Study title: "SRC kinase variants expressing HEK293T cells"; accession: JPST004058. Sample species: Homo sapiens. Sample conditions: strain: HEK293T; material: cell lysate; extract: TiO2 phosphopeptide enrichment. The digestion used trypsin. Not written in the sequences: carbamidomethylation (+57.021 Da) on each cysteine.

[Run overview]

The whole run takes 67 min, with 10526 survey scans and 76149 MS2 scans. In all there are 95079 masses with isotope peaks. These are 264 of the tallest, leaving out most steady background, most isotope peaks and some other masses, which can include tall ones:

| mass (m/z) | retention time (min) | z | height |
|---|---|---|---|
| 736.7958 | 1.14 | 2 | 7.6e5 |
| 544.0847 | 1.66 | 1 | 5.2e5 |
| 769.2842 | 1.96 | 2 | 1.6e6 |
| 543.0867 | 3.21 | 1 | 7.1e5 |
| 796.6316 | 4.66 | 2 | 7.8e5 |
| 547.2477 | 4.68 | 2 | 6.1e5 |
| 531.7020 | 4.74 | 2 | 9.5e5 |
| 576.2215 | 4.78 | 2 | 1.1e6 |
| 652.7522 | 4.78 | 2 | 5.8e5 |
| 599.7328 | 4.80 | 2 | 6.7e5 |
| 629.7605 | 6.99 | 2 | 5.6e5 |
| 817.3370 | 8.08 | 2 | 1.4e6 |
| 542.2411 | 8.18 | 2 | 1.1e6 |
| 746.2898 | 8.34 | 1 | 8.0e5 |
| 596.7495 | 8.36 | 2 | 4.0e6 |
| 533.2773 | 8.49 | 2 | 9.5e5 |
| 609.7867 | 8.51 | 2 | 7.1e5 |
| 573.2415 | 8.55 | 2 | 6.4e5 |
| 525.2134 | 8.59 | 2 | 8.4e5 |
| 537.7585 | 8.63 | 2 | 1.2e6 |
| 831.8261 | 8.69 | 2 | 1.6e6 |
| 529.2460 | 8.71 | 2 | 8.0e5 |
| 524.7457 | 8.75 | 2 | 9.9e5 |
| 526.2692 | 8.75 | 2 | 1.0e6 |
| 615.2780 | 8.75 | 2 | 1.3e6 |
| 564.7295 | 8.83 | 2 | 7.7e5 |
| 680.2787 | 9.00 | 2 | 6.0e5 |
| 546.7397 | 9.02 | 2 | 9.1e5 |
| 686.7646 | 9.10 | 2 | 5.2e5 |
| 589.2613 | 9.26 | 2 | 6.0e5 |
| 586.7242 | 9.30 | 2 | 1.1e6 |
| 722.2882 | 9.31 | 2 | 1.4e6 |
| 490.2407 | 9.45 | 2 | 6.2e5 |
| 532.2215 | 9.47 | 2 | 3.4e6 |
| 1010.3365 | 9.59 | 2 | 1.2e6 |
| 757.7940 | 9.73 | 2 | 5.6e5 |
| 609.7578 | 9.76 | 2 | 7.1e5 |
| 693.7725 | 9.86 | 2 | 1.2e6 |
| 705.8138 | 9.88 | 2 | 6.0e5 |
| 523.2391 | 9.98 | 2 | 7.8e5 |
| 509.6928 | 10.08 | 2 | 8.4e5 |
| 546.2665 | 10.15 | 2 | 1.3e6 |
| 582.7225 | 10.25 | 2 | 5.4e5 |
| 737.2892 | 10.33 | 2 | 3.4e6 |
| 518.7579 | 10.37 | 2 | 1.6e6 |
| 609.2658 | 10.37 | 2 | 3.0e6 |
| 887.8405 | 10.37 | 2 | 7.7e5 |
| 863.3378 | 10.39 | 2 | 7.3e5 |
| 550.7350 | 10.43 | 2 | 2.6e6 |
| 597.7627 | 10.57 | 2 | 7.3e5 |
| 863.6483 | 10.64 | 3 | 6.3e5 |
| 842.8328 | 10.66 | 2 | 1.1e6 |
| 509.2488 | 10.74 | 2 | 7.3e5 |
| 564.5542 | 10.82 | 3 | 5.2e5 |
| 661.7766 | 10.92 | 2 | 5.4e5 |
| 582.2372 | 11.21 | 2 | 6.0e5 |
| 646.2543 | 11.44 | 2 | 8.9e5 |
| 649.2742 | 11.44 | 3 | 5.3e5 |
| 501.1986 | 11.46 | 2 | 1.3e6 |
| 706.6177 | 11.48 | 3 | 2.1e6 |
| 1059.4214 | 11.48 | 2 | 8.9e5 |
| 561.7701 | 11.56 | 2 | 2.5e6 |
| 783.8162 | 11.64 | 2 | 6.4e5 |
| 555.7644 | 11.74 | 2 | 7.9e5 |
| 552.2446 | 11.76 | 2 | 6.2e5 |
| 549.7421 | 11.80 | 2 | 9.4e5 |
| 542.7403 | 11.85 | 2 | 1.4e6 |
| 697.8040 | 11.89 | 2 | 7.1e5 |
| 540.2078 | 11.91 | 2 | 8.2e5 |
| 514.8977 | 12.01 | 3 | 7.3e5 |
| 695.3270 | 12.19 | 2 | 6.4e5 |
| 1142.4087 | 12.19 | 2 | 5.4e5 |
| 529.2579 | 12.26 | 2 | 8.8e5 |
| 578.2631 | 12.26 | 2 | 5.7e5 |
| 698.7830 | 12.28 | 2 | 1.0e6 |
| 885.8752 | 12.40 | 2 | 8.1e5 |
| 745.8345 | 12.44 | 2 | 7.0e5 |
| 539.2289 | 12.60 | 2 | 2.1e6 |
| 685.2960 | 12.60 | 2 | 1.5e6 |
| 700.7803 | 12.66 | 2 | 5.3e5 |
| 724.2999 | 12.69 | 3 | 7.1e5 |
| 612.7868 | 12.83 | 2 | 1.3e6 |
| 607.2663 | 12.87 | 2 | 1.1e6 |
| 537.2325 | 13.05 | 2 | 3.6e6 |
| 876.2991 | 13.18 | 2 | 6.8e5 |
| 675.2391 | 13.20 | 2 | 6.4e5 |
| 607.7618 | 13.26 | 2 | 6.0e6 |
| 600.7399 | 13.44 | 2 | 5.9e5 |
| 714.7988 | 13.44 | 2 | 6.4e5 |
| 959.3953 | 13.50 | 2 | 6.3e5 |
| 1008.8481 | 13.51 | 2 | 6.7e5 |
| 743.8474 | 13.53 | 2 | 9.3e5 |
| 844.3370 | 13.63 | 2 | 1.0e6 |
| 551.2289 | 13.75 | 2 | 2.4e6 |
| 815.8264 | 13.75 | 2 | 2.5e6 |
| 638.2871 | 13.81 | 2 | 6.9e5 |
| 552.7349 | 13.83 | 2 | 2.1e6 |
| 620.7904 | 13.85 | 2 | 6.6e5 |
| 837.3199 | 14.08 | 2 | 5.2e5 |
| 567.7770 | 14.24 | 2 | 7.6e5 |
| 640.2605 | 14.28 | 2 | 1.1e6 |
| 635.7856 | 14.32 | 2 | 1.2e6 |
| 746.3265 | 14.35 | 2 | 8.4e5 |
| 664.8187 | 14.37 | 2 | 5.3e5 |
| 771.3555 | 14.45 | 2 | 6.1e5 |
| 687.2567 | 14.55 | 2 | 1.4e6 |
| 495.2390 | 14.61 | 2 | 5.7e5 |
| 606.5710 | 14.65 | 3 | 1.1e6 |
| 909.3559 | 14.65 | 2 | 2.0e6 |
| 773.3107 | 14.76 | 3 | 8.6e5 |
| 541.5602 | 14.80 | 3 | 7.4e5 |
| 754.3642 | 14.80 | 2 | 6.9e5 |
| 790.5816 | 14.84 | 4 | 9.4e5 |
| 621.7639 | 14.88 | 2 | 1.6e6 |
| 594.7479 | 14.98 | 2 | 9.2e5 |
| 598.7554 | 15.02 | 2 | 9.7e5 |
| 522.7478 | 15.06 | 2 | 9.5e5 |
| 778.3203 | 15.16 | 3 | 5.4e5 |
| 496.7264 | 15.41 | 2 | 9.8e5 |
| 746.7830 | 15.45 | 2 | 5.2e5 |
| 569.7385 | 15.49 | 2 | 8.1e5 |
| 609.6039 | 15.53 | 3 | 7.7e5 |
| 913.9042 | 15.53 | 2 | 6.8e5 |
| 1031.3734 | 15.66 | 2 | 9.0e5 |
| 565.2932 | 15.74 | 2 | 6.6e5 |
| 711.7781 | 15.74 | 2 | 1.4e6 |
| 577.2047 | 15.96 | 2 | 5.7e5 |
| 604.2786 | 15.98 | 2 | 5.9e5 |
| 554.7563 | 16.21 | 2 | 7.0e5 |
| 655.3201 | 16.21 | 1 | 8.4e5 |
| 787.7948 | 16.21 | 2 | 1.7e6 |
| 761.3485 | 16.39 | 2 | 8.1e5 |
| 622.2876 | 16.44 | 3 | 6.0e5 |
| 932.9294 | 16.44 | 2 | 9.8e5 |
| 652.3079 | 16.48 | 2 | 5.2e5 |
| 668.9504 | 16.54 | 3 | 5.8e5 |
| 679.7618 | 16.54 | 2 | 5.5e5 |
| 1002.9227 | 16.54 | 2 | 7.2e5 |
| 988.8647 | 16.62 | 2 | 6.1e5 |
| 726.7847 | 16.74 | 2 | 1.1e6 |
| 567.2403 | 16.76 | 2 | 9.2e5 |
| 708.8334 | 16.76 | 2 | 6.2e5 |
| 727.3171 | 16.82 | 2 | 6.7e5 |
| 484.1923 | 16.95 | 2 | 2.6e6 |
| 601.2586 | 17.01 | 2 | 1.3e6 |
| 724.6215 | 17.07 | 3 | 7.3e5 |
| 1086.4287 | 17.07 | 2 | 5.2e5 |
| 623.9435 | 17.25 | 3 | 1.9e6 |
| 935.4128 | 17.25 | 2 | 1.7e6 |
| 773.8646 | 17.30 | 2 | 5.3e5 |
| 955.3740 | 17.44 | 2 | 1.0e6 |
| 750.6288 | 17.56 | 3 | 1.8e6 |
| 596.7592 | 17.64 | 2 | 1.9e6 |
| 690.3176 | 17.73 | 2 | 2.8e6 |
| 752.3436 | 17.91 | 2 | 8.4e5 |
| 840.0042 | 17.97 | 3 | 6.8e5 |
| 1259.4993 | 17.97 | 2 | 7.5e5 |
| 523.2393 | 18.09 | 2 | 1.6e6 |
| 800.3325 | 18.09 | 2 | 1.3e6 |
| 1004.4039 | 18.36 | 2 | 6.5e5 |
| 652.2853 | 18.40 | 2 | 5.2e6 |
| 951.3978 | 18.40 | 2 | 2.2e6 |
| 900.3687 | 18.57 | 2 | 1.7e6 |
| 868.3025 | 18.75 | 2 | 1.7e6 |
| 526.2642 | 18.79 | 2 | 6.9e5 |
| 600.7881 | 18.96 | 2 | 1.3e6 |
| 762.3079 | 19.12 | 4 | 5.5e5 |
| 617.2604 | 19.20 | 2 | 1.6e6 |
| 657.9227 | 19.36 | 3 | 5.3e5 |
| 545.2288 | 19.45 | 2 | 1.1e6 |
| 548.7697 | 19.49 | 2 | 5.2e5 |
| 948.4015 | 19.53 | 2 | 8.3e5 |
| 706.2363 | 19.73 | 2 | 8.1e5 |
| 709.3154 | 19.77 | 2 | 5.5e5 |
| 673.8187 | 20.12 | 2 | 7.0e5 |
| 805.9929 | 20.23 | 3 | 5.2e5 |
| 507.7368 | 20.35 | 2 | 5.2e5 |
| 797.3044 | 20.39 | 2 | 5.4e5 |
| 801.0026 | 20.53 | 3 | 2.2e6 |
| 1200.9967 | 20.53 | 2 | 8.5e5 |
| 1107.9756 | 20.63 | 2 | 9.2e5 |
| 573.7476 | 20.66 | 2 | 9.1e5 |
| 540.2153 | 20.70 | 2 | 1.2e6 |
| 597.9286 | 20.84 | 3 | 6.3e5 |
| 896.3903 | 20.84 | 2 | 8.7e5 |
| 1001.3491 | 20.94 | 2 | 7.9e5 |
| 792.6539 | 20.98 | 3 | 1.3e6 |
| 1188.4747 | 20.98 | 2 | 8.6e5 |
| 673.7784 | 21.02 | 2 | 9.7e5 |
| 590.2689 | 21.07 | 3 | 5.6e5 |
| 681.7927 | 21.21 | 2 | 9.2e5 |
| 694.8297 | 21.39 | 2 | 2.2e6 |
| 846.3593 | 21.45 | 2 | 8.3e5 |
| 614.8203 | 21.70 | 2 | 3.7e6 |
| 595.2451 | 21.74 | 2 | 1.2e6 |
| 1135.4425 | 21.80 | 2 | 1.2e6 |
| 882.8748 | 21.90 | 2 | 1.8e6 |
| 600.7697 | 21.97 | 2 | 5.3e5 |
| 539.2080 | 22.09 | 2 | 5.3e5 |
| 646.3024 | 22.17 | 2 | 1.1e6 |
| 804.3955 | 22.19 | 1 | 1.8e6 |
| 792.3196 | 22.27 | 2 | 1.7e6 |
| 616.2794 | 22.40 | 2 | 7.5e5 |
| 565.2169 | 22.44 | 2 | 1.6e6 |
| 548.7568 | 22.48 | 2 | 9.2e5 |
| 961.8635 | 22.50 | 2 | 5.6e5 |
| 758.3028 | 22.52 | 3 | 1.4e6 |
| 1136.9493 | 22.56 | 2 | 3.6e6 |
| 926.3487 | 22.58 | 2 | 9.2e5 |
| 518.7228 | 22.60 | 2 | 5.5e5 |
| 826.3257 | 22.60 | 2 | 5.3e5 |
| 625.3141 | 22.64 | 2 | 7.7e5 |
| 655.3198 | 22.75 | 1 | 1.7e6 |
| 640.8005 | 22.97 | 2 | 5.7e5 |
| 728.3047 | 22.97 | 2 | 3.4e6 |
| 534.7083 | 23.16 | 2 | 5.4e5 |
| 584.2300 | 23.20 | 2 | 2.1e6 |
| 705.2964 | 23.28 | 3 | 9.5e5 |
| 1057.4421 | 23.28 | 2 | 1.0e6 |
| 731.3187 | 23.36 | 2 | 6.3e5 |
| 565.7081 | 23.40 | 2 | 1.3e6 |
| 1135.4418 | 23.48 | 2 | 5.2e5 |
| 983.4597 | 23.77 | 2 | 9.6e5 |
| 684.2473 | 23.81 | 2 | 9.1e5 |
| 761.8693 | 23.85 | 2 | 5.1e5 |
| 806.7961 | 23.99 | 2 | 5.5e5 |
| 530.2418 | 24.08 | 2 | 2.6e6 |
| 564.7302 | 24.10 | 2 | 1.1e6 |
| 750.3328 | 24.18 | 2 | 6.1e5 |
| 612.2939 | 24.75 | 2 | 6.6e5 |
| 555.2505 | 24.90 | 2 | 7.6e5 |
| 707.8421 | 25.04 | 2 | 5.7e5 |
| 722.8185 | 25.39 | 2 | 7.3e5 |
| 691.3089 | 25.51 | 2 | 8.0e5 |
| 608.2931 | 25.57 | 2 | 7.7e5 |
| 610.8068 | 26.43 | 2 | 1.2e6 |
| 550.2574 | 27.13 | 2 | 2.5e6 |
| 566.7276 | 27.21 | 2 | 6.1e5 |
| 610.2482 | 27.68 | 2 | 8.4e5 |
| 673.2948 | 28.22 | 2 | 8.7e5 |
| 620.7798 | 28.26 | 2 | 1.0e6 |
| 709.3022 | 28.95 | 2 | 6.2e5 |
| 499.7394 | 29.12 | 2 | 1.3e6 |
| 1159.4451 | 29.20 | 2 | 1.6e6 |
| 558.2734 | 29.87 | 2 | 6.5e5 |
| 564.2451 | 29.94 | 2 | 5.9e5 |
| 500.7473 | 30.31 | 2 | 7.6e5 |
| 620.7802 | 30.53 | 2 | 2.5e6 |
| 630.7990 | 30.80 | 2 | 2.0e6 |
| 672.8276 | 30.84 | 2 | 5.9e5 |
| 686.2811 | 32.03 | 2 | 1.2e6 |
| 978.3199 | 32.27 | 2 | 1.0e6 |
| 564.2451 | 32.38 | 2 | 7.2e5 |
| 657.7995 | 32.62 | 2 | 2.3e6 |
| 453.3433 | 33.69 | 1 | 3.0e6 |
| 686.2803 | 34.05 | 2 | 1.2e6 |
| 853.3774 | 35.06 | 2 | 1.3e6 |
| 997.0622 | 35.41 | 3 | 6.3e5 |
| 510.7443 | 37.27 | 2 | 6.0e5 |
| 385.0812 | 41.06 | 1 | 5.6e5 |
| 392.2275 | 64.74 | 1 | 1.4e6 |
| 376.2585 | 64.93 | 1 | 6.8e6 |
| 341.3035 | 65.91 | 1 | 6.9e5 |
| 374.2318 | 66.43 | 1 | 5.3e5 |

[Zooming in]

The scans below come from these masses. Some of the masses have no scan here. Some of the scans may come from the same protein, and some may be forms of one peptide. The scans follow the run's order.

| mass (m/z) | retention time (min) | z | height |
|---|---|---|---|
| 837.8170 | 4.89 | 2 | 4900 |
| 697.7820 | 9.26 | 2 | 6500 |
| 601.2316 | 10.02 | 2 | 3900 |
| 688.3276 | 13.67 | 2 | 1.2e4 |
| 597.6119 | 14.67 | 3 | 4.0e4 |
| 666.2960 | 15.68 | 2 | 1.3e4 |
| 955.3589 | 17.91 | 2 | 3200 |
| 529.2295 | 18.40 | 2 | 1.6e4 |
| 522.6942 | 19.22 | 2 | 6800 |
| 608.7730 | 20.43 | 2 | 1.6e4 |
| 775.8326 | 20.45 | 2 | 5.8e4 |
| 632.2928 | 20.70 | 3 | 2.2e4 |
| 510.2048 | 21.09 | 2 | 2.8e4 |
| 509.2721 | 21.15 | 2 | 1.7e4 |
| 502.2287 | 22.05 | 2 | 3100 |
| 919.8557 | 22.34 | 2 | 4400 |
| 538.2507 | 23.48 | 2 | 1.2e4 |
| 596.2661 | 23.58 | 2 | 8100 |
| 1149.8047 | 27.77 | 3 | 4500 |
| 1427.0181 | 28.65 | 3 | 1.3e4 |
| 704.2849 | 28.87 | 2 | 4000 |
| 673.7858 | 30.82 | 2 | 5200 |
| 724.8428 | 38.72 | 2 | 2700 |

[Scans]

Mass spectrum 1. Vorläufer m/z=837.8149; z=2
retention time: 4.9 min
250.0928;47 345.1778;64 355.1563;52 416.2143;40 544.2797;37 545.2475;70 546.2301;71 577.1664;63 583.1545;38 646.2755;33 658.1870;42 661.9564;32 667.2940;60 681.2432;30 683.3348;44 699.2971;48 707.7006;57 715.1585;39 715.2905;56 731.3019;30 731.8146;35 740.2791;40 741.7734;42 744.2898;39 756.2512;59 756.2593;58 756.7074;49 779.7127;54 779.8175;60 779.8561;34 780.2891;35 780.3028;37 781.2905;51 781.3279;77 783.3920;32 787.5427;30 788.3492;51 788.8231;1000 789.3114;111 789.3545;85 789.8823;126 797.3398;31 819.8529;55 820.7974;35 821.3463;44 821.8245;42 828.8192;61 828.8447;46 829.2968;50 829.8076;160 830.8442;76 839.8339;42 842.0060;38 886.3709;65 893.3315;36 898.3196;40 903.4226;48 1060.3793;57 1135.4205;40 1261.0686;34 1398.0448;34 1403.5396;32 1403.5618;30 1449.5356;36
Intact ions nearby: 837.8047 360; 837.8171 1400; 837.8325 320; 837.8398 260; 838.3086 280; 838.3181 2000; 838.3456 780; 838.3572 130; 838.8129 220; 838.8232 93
Ion assignments: y7 886.3709 | y13^2 780.3028 | b9 1060.3793 | y3-H3PO4 345.1778 | y4-H3PO4 416.2143 | y8-H3PO4 903.4226 | y10-H3PO4^2 545.2475 | y13-H3PO4^2 731.3019 | b13-NH3^2 756.2512 | prec-H3PO4^2 788.8231 | prec-H2O^2 828.8192 | prec-NH3^2 829.2968
Sequence: DEENGEDRDTAS(+79.97)EK
Assignment confidence: 95%
Alternatives: DEENGEDRDT(+79.97)ASEK (5%)
The peaks do not settle the modification site.

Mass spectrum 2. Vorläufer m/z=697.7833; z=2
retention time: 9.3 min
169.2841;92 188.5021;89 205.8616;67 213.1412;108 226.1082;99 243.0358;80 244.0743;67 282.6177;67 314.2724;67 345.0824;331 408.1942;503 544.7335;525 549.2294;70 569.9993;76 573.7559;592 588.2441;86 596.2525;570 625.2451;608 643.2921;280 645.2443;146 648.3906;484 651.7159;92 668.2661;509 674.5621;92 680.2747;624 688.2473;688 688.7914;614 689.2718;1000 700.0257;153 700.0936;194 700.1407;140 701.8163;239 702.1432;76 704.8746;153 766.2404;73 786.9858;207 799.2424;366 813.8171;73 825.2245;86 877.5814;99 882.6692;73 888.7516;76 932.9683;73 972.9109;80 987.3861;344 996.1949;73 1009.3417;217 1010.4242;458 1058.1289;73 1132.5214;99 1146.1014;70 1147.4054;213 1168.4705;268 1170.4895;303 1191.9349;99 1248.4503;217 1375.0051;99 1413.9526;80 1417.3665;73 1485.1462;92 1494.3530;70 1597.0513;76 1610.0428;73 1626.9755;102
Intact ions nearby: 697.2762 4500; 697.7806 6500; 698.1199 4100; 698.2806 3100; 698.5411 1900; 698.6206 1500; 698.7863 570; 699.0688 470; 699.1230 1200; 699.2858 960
Ion assignments: y3 408.1942 | y7 1009.3417 | b5 643.2921 | b7 987.3861 | b8 1147.4054 | b9 1248.4503 | prec-H2O^2 688.7914 | prec-NH3^2 689.2718
Sequence: RTQPCTY(+79.97)CTK
Assignment confidence: 90%
Alternatives: nothing close

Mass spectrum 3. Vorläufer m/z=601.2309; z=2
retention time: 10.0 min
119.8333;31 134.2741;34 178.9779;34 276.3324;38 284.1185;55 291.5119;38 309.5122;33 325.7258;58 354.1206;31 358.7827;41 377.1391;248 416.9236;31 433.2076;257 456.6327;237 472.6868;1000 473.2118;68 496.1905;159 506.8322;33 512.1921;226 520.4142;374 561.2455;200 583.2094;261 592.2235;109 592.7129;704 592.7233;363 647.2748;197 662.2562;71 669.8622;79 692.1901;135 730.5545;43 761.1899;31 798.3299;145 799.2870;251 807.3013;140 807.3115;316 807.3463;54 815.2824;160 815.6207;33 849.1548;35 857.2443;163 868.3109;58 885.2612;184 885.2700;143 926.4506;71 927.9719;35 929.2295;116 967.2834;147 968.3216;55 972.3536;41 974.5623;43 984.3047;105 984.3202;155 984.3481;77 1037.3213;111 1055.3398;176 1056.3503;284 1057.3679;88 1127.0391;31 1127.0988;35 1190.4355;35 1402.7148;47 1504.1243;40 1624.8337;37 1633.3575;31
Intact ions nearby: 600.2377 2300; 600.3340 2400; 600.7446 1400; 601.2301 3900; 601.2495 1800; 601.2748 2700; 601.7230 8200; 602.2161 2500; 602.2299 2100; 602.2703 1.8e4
Ion assignments: y5 647.2748 | y6 807.3115 | y7^2 472.6868 | b7 984.3047 | b8 1055.3398 | b3-H2O 377.1391 | b8-H2O 1037.3213 | prec-H2O^2 592.2235 | prec-NH3^2 592.7129
Sequence: CPHCSY(+79.97)VAK
Assignment confidence: 85%
Alternatives: nothing close

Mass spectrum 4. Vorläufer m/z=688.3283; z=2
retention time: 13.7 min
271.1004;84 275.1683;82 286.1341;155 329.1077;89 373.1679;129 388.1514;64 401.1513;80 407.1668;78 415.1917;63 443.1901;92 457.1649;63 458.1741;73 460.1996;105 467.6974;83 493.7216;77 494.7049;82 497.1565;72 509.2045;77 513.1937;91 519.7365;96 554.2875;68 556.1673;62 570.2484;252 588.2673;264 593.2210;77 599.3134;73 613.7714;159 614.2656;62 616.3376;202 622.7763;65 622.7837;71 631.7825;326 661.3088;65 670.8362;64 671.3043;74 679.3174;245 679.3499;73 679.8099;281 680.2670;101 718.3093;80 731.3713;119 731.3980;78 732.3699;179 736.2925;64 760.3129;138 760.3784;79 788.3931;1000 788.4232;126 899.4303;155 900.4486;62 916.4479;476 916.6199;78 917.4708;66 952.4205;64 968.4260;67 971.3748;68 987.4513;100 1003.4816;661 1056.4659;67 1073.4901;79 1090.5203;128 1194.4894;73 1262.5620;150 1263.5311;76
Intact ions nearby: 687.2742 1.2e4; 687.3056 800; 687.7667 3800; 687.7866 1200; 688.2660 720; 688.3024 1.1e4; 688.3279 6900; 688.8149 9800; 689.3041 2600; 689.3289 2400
Ion assignments: y2 275.1683 | y5 616.3376 | y6 731.3713 | y7 788.3931 | y8 916.4479 | y9 1003.4816 | y10 1090.5203 | y12 1262.5620 | y12^2 631.7825 | b3 286.1341 | b4 373.1679 | b5 460.1996 | b6 588.2673 | b8 760.3129 | y5-NH3 599.3134 | y8-NH3 899.4303 | y9-NH3^2 493.7216 | y10-NH3 1073.4901 | y12-H2O^2 622.7763 | b6-H2O 570.2484 | b10-NH3 971.3748 | prec-H2O^2 679.3174 | prec-NH3^2 679.8099
Sequence: IGDSSQGDNNLQK
Assignment confidence: 99%
Alternatives: nothing close

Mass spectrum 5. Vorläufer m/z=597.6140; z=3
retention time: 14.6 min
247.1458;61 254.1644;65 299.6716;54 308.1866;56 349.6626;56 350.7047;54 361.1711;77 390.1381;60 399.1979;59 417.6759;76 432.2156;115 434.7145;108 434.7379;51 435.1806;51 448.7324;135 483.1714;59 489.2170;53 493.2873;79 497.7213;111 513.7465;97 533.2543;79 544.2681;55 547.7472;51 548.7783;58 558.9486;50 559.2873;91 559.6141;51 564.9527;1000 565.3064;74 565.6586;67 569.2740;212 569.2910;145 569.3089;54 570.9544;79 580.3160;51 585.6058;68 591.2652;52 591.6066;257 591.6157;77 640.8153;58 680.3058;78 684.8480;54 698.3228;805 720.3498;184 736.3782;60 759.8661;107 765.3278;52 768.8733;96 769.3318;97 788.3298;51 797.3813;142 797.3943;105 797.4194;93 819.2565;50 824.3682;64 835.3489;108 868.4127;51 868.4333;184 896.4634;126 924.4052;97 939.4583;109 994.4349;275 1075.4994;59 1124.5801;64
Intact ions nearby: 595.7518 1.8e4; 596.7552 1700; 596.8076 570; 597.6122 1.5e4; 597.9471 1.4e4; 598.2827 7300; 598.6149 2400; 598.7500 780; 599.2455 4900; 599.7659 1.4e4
Ion assignments: y3 432.2156 | y4 569.2740 | y5 698.3228 | y5^2 349.6626 | y6 797.3943 | y6^2 399.1979 | y7 868.4333 | y7^2 434.7145 | y8 939.4583 | y9^2 513.7465 | y14^2 769.3318 | b2 254.1644 | b5 591.2652 | b7 765.3278 | b10 994.4349 | b10^2 497.7213 | b13^2 680.3058 | y14-H3PO4^2 720.3498 | y15-H3PO4^2 768.8733 | b5-H3PO4 493.2873 | b5-H3PO4^2 247.1458 | b6-H3PO4 580.3160 | b8-NH3 835.3489 | b8-H2O^2 417.6759 | b10-H3PO4 896.4634 | b10-H3PO4^2 448.7324 | b10-NH3^2 489.2170 | b11-H2O 1075.4994 | b12-H3PO4 1124.5801 | b15-H3PO4^2 759.8661 | prec-H3PO4^3 564.9527 | prec-H2O^3 591.6066 | VSSS internal 361.1711
Sequence: RPAS(+79.97)VSSSAAVEHEQR
Assignment confidence: 90%
Alternatives: nothing close

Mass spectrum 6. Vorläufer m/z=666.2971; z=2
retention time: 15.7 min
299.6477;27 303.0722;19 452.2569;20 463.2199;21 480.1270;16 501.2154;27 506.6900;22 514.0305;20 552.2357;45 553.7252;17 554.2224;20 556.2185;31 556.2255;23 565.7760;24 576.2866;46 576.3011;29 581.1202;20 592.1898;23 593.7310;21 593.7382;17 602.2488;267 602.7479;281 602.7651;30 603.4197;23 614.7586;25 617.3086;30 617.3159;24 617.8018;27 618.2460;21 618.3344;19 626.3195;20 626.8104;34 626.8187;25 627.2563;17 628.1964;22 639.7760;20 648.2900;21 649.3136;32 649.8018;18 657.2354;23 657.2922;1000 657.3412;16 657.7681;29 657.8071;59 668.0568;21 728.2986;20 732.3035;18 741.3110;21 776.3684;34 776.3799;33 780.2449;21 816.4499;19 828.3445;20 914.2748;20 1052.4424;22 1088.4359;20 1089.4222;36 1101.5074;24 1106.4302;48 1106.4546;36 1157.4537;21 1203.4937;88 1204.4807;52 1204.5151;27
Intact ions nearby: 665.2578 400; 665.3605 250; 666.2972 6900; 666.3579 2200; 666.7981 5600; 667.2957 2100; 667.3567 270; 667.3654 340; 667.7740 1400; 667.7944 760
Ion assignments: y4 576.2866 | y6 776.3684 | y8 1106.4302 | y8^2 553.7252 | y9 1203.4937 | y9^2 602.2488 | b4 556.2185 | b5 627.2563 | b9 1157.4537 | y8-H2O 1088.4359 | y8-NH3 1089.4222 | y9-NH3^2 593.7310 | b8-NH3^2 506.6900 | prec-H3PO4^2 617.3086 | prec-H2O^2 657.2922 | prec-NH3^2 657.7681 | y8^2 M+1 554.2224 | y9^2 M+1 602.7479
Sequence: KPSY(+79.97)AEICQR
Assignment confidence: 98%
Alternatives: nothing close

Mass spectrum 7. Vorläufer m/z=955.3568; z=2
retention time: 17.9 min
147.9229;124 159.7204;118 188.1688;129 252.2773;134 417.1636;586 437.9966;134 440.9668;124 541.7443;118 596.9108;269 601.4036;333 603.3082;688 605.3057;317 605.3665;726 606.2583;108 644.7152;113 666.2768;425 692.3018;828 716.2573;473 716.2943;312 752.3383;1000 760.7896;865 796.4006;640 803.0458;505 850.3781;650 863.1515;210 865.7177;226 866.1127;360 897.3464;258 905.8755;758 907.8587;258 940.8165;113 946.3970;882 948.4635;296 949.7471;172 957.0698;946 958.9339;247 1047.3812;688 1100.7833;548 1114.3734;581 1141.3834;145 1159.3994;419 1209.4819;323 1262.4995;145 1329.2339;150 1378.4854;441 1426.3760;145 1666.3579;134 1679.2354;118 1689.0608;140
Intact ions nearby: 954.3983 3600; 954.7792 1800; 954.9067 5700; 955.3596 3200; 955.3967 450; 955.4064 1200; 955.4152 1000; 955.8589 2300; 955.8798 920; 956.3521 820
Ion assignments: y9 1047.3812 | y12 1378.4854 | y14^2 760.7896 | y10-NH3 1159.3994 | y11-H3PO4 1209.4819 | y13-H2O^2 716.2573 | b8-H2O 716.2943
Sequence: AACSAAAMEEDS(+79.97)EASSSR
Assignment confidence: 15%
Alternatives: AACSAAAMEEDSEASS(+79.97)SR (15%); AACSAAAMEEDSEAS(+79.97)SSR (15%); AACSAAAMEEDSEASSS(+79.97)R (15%)
The peaks do not settle the modification site.

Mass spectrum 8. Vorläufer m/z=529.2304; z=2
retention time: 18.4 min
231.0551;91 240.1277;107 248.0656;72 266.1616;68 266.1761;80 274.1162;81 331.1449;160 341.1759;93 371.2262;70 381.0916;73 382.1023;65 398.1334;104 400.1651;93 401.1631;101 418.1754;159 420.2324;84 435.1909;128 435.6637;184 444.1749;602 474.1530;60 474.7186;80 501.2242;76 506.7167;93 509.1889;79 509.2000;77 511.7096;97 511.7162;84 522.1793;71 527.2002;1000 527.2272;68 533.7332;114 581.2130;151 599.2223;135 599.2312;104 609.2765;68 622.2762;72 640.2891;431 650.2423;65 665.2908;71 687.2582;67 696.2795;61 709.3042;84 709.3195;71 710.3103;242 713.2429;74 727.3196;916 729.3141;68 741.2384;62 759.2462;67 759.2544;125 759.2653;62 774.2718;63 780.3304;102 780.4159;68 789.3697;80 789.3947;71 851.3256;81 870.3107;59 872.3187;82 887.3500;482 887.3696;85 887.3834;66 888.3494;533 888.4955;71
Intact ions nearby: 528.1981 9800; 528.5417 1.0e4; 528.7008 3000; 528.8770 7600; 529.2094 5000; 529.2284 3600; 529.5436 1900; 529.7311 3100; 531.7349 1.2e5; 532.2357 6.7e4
Ion assignments: y3 527.2002 | y4 640.2891 | y5 727.3196 | y6 887.3500 | y6^2 444.1749 | b3 331.1449 | b4 418.1754 | y2-H2O 266.1616 | y3-H2O 509.1889 | y4-H2O 622.2762 | y5-H2O 709.3042 | y6-NH3 870.3107 | y6-NH3^2 435.6637 | b4-H2O 400.1651 | SIY(+79.97)H internal 581.2130 | y6 M+1 888.3494
Sequence: GLCSIY(+79.97)HK
Assignment confidence: 99%
Alternatives: nothing close

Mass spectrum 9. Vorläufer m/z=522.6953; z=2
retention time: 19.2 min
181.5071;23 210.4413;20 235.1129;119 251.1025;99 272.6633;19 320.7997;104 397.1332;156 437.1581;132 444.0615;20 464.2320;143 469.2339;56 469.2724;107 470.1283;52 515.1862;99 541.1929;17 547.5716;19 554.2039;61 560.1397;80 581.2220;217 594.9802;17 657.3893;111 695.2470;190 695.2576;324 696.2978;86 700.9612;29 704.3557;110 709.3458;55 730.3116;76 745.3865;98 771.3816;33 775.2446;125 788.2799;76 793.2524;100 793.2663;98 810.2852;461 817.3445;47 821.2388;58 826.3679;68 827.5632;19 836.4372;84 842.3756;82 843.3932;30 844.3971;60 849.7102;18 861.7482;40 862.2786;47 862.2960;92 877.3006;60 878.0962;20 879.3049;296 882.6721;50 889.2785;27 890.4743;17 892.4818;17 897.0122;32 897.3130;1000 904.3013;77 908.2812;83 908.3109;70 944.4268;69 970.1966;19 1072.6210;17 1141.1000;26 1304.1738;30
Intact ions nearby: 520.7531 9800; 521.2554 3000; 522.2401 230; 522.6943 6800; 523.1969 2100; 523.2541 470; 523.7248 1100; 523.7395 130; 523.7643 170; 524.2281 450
Ion assignments: y3 581.2220 | y4 695.2576 | y5 810.2852 | y6 897.3130 | y5-NH3 793.2524 | y5-NH3^2 397.1332 | y6-H2O 879.3049
Sequence: FSDNYY(+79.97)R
Assignment confidence: 55%
Alternatives: FSDNY(+79.97)YR (45%)
The peaks do not settle the modification site.

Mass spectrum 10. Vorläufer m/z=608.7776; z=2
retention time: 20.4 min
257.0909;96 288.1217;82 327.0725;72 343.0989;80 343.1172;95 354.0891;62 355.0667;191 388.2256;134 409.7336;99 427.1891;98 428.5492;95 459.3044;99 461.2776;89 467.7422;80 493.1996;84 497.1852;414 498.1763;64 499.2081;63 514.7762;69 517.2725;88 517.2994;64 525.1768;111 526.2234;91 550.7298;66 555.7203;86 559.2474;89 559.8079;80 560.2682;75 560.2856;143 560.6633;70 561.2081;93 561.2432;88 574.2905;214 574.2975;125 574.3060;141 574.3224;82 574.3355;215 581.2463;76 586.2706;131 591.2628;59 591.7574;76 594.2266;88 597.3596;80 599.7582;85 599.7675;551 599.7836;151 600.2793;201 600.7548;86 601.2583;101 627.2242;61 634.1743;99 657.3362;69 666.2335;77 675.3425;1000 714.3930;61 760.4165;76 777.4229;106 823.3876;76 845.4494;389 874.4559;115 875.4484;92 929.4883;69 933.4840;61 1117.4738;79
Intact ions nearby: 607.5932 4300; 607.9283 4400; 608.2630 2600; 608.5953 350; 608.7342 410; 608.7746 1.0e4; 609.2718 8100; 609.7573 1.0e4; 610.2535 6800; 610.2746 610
Ion assignments: y3 388.2256 | y4 517.2725 | y5 574.2975 | y6 675.3425 | y8 845.4494 | y6-H2O 657.3362 | b2-H2O 354.0891 | b2-NH3 355.0667 | b4-NH3 525.1768 | prec-H2O^2 599.7675 | TGE internal 288.1217
Sequence: QY(+79.97)GITGENVR
Assignment confidence: 90%
Alternatives: nothing close

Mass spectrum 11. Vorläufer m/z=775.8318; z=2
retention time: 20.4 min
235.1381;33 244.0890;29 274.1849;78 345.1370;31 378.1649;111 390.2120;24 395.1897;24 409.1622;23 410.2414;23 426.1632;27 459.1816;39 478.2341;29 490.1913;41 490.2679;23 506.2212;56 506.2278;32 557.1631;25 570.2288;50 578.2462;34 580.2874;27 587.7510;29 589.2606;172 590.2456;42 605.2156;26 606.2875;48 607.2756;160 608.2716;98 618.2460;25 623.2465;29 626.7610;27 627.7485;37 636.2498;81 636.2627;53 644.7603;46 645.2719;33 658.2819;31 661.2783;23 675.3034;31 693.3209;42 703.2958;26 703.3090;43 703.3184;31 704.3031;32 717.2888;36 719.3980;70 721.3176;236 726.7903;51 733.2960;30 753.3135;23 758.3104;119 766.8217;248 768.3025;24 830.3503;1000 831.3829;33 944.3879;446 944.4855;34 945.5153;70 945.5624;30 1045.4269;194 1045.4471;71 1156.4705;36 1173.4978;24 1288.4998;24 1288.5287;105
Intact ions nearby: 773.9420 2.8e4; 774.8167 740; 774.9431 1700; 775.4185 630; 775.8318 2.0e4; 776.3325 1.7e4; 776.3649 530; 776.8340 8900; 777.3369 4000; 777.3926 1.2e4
Ion assignments: y2 274.1849 | y4 490.2679 | y5 733.2960 | y6 830.3503 | y7 944.3879 | y8 1045.4269 | y9 1173.4978 | y10 1288.5287 | y10^2 644.7603 | b3 378.1649 | b4 506.2278 | b5 607.2756 | b6 721.3176 | y9-NH3 1156.4705 | y9-H2O^2 578.2462 | y10-NH3^2 636.2498 | y11-H2O^2 717.2888 | b5-H2O 589.2606 | b5-NH3 590.2456 | b6-H2O 703.3090 | a4 478.2341 | a6 693.3209 | prec-H2O^2 766.8217 | DQTN internal 459.1816 | PY(+79.97)TD internal 557.1631
Sequence: VYDQTNPY(+79.97)TDVR
Assignment confidence: 99%
Alternatives: nothing close

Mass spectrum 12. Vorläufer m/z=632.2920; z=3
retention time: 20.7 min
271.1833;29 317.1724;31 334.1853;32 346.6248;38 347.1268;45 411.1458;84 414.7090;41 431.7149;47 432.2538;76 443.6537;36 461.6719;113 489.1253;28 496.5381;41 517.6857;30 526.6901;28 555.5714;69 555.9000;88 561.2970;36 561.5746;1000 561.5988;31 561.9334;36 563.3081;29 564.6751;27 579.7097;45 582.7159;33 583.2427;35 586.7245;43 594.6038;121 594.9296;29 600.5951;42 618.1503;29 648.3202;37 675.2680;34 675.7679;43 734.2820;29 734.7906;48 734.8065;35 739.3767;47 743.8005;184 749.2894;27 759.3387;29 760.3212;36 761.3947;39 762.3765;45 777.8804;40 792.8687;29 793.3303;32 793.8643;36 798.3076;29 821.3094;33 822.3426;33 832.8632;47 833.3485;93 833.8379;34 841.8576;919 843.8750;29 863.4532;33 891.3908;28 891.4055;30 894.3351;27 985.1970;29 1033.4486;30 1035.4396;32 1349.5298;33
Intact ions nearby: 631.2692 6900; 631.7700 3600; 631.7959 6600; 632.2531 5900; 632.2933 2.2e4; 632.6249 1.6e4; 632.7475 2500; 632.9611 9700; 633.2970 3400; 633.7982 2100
Ion assignments: y3 432.2538 | y4 561.2970 | y7^2 431.7149 | y10 1349.5298 | y10^2 675.2680 | y11^2 743.8005 | y12^2 793.3303 | y13^2 841.8576 | y13^3 561.5746 | y14^2 891.3908 | b8 1033.4486 | y11-H2O^2 734.7906 | y13-H2O^2 832.8632 | y13-NH3^2 833.3485 | PVH internal 334.1853 | y10^2 M+1 675.7679
Sequence: LVPVHY(+79.97)DETEAEREK
Assignment confidence: 99%
Alternatives: nothing close

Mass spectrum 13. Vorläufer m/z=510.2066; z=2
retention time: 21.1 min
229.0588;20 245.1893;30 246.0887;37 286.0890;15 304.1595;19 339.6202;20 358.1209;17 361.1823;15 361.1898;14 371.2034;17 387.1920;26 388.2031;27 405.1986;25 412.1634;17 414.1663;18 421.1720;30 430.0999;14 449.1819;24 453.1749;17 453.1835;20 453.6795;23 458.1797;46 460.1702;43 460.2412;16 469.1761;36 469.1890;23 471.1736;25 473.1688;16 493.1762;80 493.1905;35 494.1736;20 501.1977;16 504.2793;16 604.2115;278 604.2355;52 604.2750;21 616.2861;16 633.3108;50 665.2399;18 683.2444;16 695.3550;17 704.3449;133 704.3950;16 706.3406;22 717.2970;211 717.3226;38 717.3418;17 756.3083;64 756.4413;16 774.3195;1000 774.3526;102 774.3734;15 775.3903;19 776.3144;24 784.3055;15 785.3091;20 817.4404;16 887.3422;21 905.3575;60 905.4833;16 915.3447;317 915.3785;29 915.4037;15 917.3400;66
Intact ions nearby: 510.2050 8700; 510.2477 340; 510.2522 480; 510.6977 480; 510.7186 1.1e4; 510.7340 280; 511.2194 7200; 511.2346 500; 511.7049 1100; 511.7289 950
Ion assignments: y2 304.1595 | y3 361.1823 | y4 604.2115 | y5 717.2970 | y6 774.3195 | y7 905.3575 | y7^2 453.1835 | b2 246.0887 | y6-H2O 756.3083 | y7-H2O 887.3422 | b3-NH3 286.0890 | prec-H2O^2 501.1977 | Y(+79.97)GE internal 430.0999
Sequence: NMGLY(+79.97)GER
Assignment confidence: 99%
Alternatives: nothing close

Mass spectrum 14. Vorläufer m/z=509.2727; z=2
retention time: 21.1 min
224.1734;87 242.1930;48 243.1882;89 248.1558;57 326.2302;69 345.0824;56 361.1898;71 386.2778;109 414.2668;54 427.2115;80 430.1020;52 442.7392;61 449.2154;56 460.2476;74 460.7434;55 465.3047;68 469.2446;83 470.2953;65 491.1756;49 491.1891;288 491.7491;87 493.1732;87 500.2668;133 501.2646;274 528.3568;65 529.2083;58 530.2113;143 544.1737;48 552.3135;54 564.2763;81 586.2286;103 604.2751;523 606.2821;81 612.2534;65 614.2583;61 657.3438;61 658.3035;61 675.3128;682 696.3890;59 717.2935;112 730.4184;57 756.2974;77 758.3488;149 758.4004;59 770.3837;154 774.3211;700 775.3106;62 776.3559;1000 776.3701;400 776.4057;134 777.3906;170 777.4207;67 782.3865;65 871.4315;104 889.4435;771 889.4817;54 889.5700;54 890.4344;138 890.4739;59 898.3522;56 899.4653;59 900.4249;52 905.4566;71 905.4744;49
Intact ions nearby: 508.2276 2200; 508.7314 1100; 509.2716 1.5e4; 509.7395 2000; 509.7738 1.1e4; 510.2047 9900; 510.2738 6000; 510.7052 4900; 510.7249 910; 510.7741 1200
Ion assignments: y2 248.1558 | y3 491.1891 | y4 604.2751 | y5 675.3128 | y6 776.3559 | y7 889.4435 | b4 414.2668 | b6 770.3837 | b7 871.4315 | y6-H2O 758.3488 | b2-H2O 224.1734 | b7-H2O^2 427.2115 | a4 386.2778 | prec-H2O^2 500.2668 | Y(+79.97)T internal 345.0824 | TALY(+79.97) internal 529.2083
Sequence: KLTALY(+79.97)TK
Assignment confidence: 99%
Alternatives: nothing close

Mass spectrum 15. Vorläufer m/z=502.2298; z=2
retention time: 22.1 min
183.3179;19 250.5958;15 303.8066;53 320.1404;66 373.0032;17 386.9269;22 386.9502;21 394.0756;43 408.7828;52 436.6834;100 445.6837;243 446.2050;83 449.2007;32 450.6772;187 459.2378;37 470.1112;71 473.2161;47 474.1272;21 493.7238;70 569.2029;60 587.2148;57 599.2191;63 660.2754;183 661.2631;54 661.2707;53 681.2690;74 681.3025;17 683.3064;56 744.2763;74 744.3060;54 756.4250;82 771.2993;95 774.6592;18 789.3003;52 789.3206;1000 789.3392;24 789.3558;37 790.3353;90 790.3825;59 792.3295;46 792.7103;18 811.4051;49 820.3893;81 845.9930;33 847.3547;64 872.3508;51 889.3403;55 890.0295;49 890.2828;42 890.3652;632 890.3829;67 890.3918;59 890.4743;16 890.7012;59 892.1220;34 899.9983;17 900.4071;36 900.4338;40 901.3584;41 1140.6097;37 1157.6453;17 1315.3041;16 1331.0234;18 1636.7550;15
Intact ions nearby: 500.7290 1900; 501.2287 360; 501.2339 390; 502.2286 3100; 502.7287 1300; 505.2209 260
Ion assignments: y4 660.2754 | y5 789.3206 | y6 890.3652 | y6^2 445.6837 | b4 587.2148 | y5-H2O 771.2993 | y6-H2O 872.3508 | y6-H2O^2 436.6834 | b4-H2O 569.2029 | prec-NH3^2 493.7238 | TEY(+79.97) internal 474.1272
Sequence: ITEY(+79.97)LER
Assignment confidence: 98%
Alternatives: nothing close

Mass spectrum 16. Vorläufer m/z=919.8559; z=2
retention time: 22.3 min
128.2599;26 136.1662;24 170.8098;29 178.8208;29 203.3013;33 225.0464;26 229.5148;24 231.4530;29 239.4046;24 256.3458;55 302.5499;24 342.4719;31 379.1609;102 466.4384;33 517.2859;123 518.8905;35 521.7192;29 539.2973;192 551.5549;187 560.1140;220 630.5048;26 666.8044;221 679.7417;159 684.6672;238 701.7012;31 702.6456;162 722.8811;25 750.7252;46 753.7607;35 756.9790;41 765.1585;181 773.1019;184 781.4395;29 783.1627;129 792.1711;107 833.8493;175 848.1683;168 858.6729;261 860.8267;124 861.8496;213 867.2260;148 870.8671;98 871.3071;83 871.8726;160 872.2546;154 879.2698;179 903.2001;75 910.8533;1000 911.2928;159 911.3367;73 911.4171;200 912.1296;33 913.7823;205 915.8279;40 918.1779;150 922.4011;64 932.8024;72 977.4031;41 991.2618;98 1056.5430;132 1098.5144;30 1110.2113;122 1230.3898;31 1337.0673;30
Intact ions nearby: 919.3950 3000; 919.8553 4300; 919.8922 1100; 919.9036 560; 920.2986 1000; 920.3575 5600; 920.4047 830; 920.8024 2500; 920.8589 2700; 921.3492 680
Ion assignments: y4 517.2859 | y9 1056.5430 | b5 783.1627 | b5-H2O 765.1585 | prec-H3PO4^2 870.8671 | prec-H2O^2 910.8533 | prec-NH3^2 911.3367
Sequence: EQY(+79.97)S(+79.97)DAPEEIRDAR
Assignment confidence: 60%
Alternatives: nothing close

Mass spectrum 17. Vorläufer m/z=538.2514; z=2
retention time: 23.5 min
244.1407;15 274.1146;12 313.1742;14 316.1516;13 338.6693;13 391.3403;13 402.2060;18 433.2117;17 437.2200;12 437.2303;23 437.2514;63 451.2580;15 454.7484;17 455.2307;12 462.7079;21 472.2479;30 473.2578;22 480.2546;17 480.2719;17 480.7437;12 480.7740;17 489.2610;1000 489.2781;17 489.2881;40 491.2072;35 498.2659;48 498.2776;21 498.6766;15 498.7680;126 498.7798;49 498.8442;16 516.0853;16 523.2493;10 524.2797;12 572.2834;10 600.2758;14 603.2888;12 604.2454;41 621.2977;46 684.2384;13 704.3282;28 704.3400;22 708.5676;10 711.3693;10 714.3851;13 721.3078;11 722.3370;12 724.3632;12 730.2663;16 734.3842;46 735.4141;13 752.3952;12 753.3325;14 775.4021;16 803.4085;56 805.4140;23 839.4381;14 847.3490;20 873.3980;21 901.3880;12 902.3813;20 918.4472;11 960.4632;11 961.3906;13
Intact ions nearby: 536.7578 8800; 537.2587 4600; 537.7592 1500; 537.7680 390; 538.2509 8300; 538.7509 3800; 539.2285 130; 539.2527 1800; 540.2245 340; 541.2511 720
Ion assignments: y3 437.2514 | y4 604.2454 | b2 244.1407 | b4 472.2479 | b7 901.3880 | y5-H3PO4 621.2977 | y6-H3PO4 734.3842 | b4-NH3 455.2307 | b6-H3PO4 704.3400 | b7-H3PO4 803.4085 | b7-H3PO4^2 402.2060 | prec-H3PO4^2 489.2610
Sequence: SRLDS(+79.97)YVR
Assignment confidence: 98%
Alternatives: nothing close

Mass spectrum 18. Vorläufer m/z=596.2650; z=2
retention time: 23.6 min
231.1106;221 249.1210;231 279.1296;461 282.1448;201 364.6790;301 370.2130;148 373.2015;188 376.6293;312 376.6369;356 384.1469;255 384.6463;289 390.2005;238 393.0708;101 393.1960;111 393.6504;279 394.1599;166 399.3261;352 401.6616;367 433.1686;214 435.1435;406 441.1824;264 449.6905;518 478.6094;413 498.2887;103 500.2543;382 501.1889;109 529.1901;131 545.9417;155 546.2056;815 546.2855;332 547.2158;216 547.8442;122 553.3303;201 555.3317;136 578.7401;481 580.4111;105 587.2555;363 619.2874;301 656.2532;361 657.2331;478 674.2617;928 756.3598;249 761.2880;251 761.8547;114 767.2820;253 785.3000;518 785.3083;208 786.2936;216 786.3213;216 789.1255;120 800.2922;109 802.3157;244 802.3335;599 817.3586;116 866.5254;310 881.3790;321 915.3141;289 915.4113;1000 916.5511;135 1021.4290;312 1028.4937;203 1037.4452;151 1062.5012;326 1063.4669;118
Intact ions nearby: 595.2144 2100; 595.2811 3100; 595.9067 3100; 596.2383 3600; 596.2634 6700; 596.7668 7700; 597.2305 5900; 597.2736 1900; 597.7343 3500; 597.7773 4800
Ion assignments: y3 546.2056 | y4 674.2617 | y5 802.3157 | y5^2 401.6616 | y6 915.4113 | b3 390.2005 | y3-NH3 529.1901 | y4-H2O 656.2532 | y4-NH3 657.2331 | y5-NH3 785.3000 | y6-NH3^2 449.6905 | b4-H2O 500.2543 | b6-H2O 756.3598 | a2 249.1210 | prec-H2O^2 587.2555
Sequence: EFLQQQY(+79.97)R
Assignment confidence: 99%
Alternatives: nothing close

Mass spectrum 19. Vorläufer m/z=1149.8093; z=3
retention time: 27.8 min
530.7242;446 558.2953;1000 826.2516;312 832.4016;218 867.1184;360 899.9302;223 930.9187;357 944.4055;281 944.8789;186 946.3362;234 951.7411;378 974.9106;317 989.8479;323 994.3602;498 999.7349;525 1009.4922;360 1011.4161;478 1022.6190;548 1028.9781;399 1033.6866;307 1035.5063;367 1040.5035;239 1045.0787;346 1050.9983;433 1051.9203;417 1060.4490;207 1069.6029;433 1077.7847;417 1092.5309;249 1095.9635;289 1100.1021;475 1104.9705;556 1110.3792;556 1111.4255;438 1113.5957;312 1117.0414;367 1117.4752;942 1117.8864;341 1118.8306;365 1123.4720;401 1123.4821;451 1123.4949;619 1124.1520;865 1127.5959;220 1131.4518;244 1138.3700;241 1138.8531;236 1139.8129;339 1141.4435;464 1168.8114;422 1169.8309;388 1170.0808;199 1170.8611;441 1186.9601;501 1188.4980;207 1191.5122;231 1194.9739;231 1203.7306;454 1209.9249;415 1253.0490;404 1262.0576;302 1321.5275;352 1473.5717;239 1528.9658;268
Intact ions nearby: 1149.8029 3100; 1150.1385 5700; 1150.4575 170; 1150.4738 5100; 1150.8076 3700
Ion assignments: y5 558.2953 | y22^2 1194.9739 | y27^2 1473.5717 | b8 944.4055 | y24-H3PO4^2 1253.0490
Sequence: REESPMDVDQPS(+79.97)PSAQDTQSIAS(+79.97)DGTPQGEK
Assignment confidence: 15%
Alternatives: REESPMDVDQPS(+79.97)PSAQDTQS(+79.97)IASDGTPQGEK (5%); REESPMDVDQPSPSAQDTQS(+79.97)IAS(+79.97)DGTPQGEK (5%); REESPMDVDQPS(+79.97)PSAQDTQSIASDGT(+79.97)PQGEK (5%)
The peaks do not settle the modification site.

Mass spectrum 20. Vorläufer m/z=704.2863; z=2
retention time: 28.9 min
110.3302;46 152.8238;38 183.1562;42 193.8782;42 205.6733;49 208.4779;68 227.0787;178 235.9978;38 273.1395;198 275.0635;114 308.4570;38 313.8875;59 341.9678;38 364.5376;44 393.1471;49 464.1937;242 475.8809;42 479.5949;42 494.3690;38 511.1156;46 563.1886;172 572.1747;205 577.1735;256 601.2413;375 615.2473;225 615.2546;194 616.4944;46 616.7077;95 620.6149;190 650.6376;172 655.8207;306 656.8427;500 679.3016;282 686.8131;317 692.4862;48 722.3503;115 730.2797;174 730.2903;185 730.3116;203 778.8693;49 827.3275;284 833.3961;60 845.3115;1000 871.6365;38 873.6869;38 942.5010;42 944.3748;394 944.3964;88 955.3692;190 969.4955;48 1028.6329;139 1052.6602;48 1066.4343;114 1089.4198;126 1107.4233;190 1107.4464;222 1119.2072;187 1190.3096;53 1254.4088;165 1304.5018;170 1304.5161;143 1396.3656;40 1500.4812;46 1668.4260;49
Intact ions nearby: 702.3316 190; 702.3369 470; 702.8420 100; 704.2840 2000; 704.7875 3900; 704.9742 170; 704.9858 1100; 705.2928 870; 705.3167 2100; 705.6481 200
Ion assignments: y4 615.2546 | y5 730.2797 | y6 845.3115 | y7 944.3748 | y8 1107.4464 | b3 464.1937 | y8-H2O 1089.4198 | a2 273.1395
Sequence: NWYVDDPY(+79.97)QK
Assignment confidence: 99%
Alternatives: nothing close

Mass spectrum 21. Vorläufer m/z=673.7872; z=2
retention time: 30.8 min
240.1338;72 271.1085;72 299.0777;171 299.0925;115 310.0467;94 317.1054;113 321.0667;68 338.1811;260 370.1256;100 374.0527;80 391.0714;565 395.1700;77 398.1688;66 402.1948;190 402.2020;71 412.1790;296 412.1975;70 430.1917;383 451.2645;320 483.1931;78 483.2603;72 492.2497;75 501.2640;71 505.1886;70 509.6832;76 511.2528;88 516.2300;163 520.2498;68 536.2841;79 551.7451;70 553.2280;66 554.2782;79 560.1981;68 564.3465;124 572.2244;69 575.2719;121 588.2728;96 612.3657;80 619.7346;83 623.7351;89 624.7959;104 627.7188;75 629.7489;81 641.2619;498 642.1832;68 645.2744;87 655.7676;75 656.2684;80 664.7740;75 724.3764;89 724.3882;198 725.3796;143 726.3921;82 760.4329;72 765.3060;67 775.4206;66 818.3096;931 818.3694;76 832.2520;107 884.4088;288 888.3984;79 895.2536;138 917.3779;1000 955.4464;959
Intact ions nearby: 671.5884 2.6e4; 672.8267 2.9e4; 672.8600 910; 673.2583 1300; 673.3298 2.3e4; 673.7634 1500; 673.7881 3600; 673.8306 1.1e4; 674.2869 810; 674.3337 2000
Ion assignments: y5 575.2719 | y6 818.3096 | y7 917.3779 | y11^2 645.2744 | b4 317.1054 | b5 430.1917 | b5-H2O 412.1790 | b6-H2O 511.2528 | a5 402.1948 | prec-H3PO4^2 624.7959 | prec-H2O^2 664.7740
Sequence: GDGSIVY(+79.97)LDGDR
Assignment confidence: 90%
Alternatives: nothing close

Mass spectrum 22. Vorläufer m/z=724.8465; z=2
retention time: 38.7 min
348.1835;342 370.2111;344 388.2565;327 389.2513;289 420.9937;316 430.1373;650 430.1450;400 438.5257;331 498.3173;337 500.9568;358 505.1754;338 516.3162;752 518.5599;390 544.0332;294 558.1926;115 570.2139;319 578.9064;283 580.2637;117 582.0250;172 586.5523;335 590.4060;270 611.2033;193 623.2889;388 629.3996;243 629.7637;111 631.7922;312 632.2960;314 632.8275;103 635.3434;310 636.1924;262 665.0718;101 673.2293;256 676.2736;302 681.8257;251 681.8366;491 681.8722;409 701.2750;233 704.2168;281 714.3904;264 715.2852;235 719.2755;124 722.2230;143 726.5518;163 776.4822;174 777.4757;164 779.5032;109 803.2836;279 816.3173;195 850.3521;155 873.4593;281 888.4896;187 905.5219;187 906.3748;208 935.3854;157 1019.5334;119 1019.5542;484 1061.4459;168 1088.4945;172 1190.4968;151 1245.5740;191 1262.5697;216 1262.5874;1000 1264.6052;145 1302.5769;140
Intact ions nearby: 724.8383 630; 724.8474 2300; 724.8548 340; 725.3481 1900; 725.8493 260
Ion assignments: y3 388.2565 | y4 516.3162 | y5 629.3996 | y7 905.5219 | y9 1019.5542 | y10 1262.5874 | y10^2 631.7922 | b3 430.1373 | b6 673.2293 | b9 1061.4459 | b11 1302.5769 | y7-NH3 888.4896 | y10-NH3 1245.5740 | y10-NH3^2 623.2889 | IQQ internal 370.2111 | y10^2 M+1 632.2960
Sequence: SVY(+79.97)GGEFIQQLK
Assignment confidence: 99%
Alternatives: nothing close

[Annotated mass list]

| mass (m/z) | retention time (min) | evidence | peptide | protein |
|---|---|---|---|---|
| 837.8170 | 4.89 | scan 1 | DEENGEDRDTAS(+79.97)EK (site uncertain) | WDR43 |
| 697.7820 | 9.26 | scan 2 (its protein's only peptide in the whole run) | RTQPCTY(+79.97)CTK | TRAF4 (rests on one peptide) |
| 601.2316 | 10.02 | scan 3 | CPHCSY(+79.97)VAK | ZBTB10 |
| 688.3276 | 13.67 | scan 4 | IGDSSQGDNNLQK | UBE3A |
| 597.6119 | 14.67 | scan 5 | RPAS(+79.97)VSSSAAVEHEQR | IRF2BP2 |
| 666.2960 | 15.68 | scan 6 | KPSY(+79.97)AEICQR | LARP4B |
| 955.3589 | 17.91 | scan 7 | AACSAAAMEEDS(+79.97)EASSSR (only a guess) | UBE3A, if the peptide is right |
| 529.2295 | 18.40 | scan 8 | GLCSIY(+79.97)HK | MSH3 |
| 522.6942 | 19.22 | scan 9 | FSDNYY(+79.97)R (site uncertain) | TAF2 |
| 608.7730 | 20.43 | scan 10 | QY(+79.97)GITGENVR | CDK5RAP3 |
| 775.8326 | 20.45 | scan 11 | VYDQTNPY(+79.97)TDVR | USP24 |
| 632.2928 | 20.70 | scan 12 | LVPVHY(+79.97)DETEAEREK | NGDN |
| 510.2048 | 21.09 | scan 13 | NMGLY(+79.97)GER | GOT2 |
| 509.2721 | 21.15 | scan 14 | KLTALY(+79.97)TK | MSH3 |
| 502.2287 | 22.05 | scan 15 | ITEY(+79.97)LER | CAPN7 |
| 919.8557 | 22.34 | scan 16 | EQY(+79.97)S(+79.97)DAPEEIRDAR (uncertain) | NGDN, if the peptide is right |
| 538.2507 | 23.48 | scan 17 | SRLDS(+79.97)YVR | TRAPPC1 |
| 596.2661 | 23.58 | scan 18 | EFLQQQY(+79.97)R | BUB1 |
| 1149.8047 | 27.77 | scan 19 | REESPMDVDQPS(+79.97)PSAQDTQSIAS(+79.97)DGTPQGEK (only a guess) | HUWE1, if the peptide is right |
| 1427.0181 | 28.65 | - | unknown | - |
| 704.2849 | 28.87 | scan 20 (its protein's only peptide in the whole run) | NWYVDDPY(+79.97)QK | MRPL35 (rests on one peptide) |
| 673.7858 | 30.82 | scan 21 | GDGSIVY(+79.97)LDGDR | VCPIP1 |
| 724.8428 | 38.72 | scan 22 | SVY(+79.97)GGEFIQQLK | RPRD1B |

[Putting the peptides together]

- Scans 8 and 14: 2 peptides of DNA mismatch repair protein Msh3 (MSH3, P20585). These scans cover residues 329-336 and 624-631 of its 1137 residues.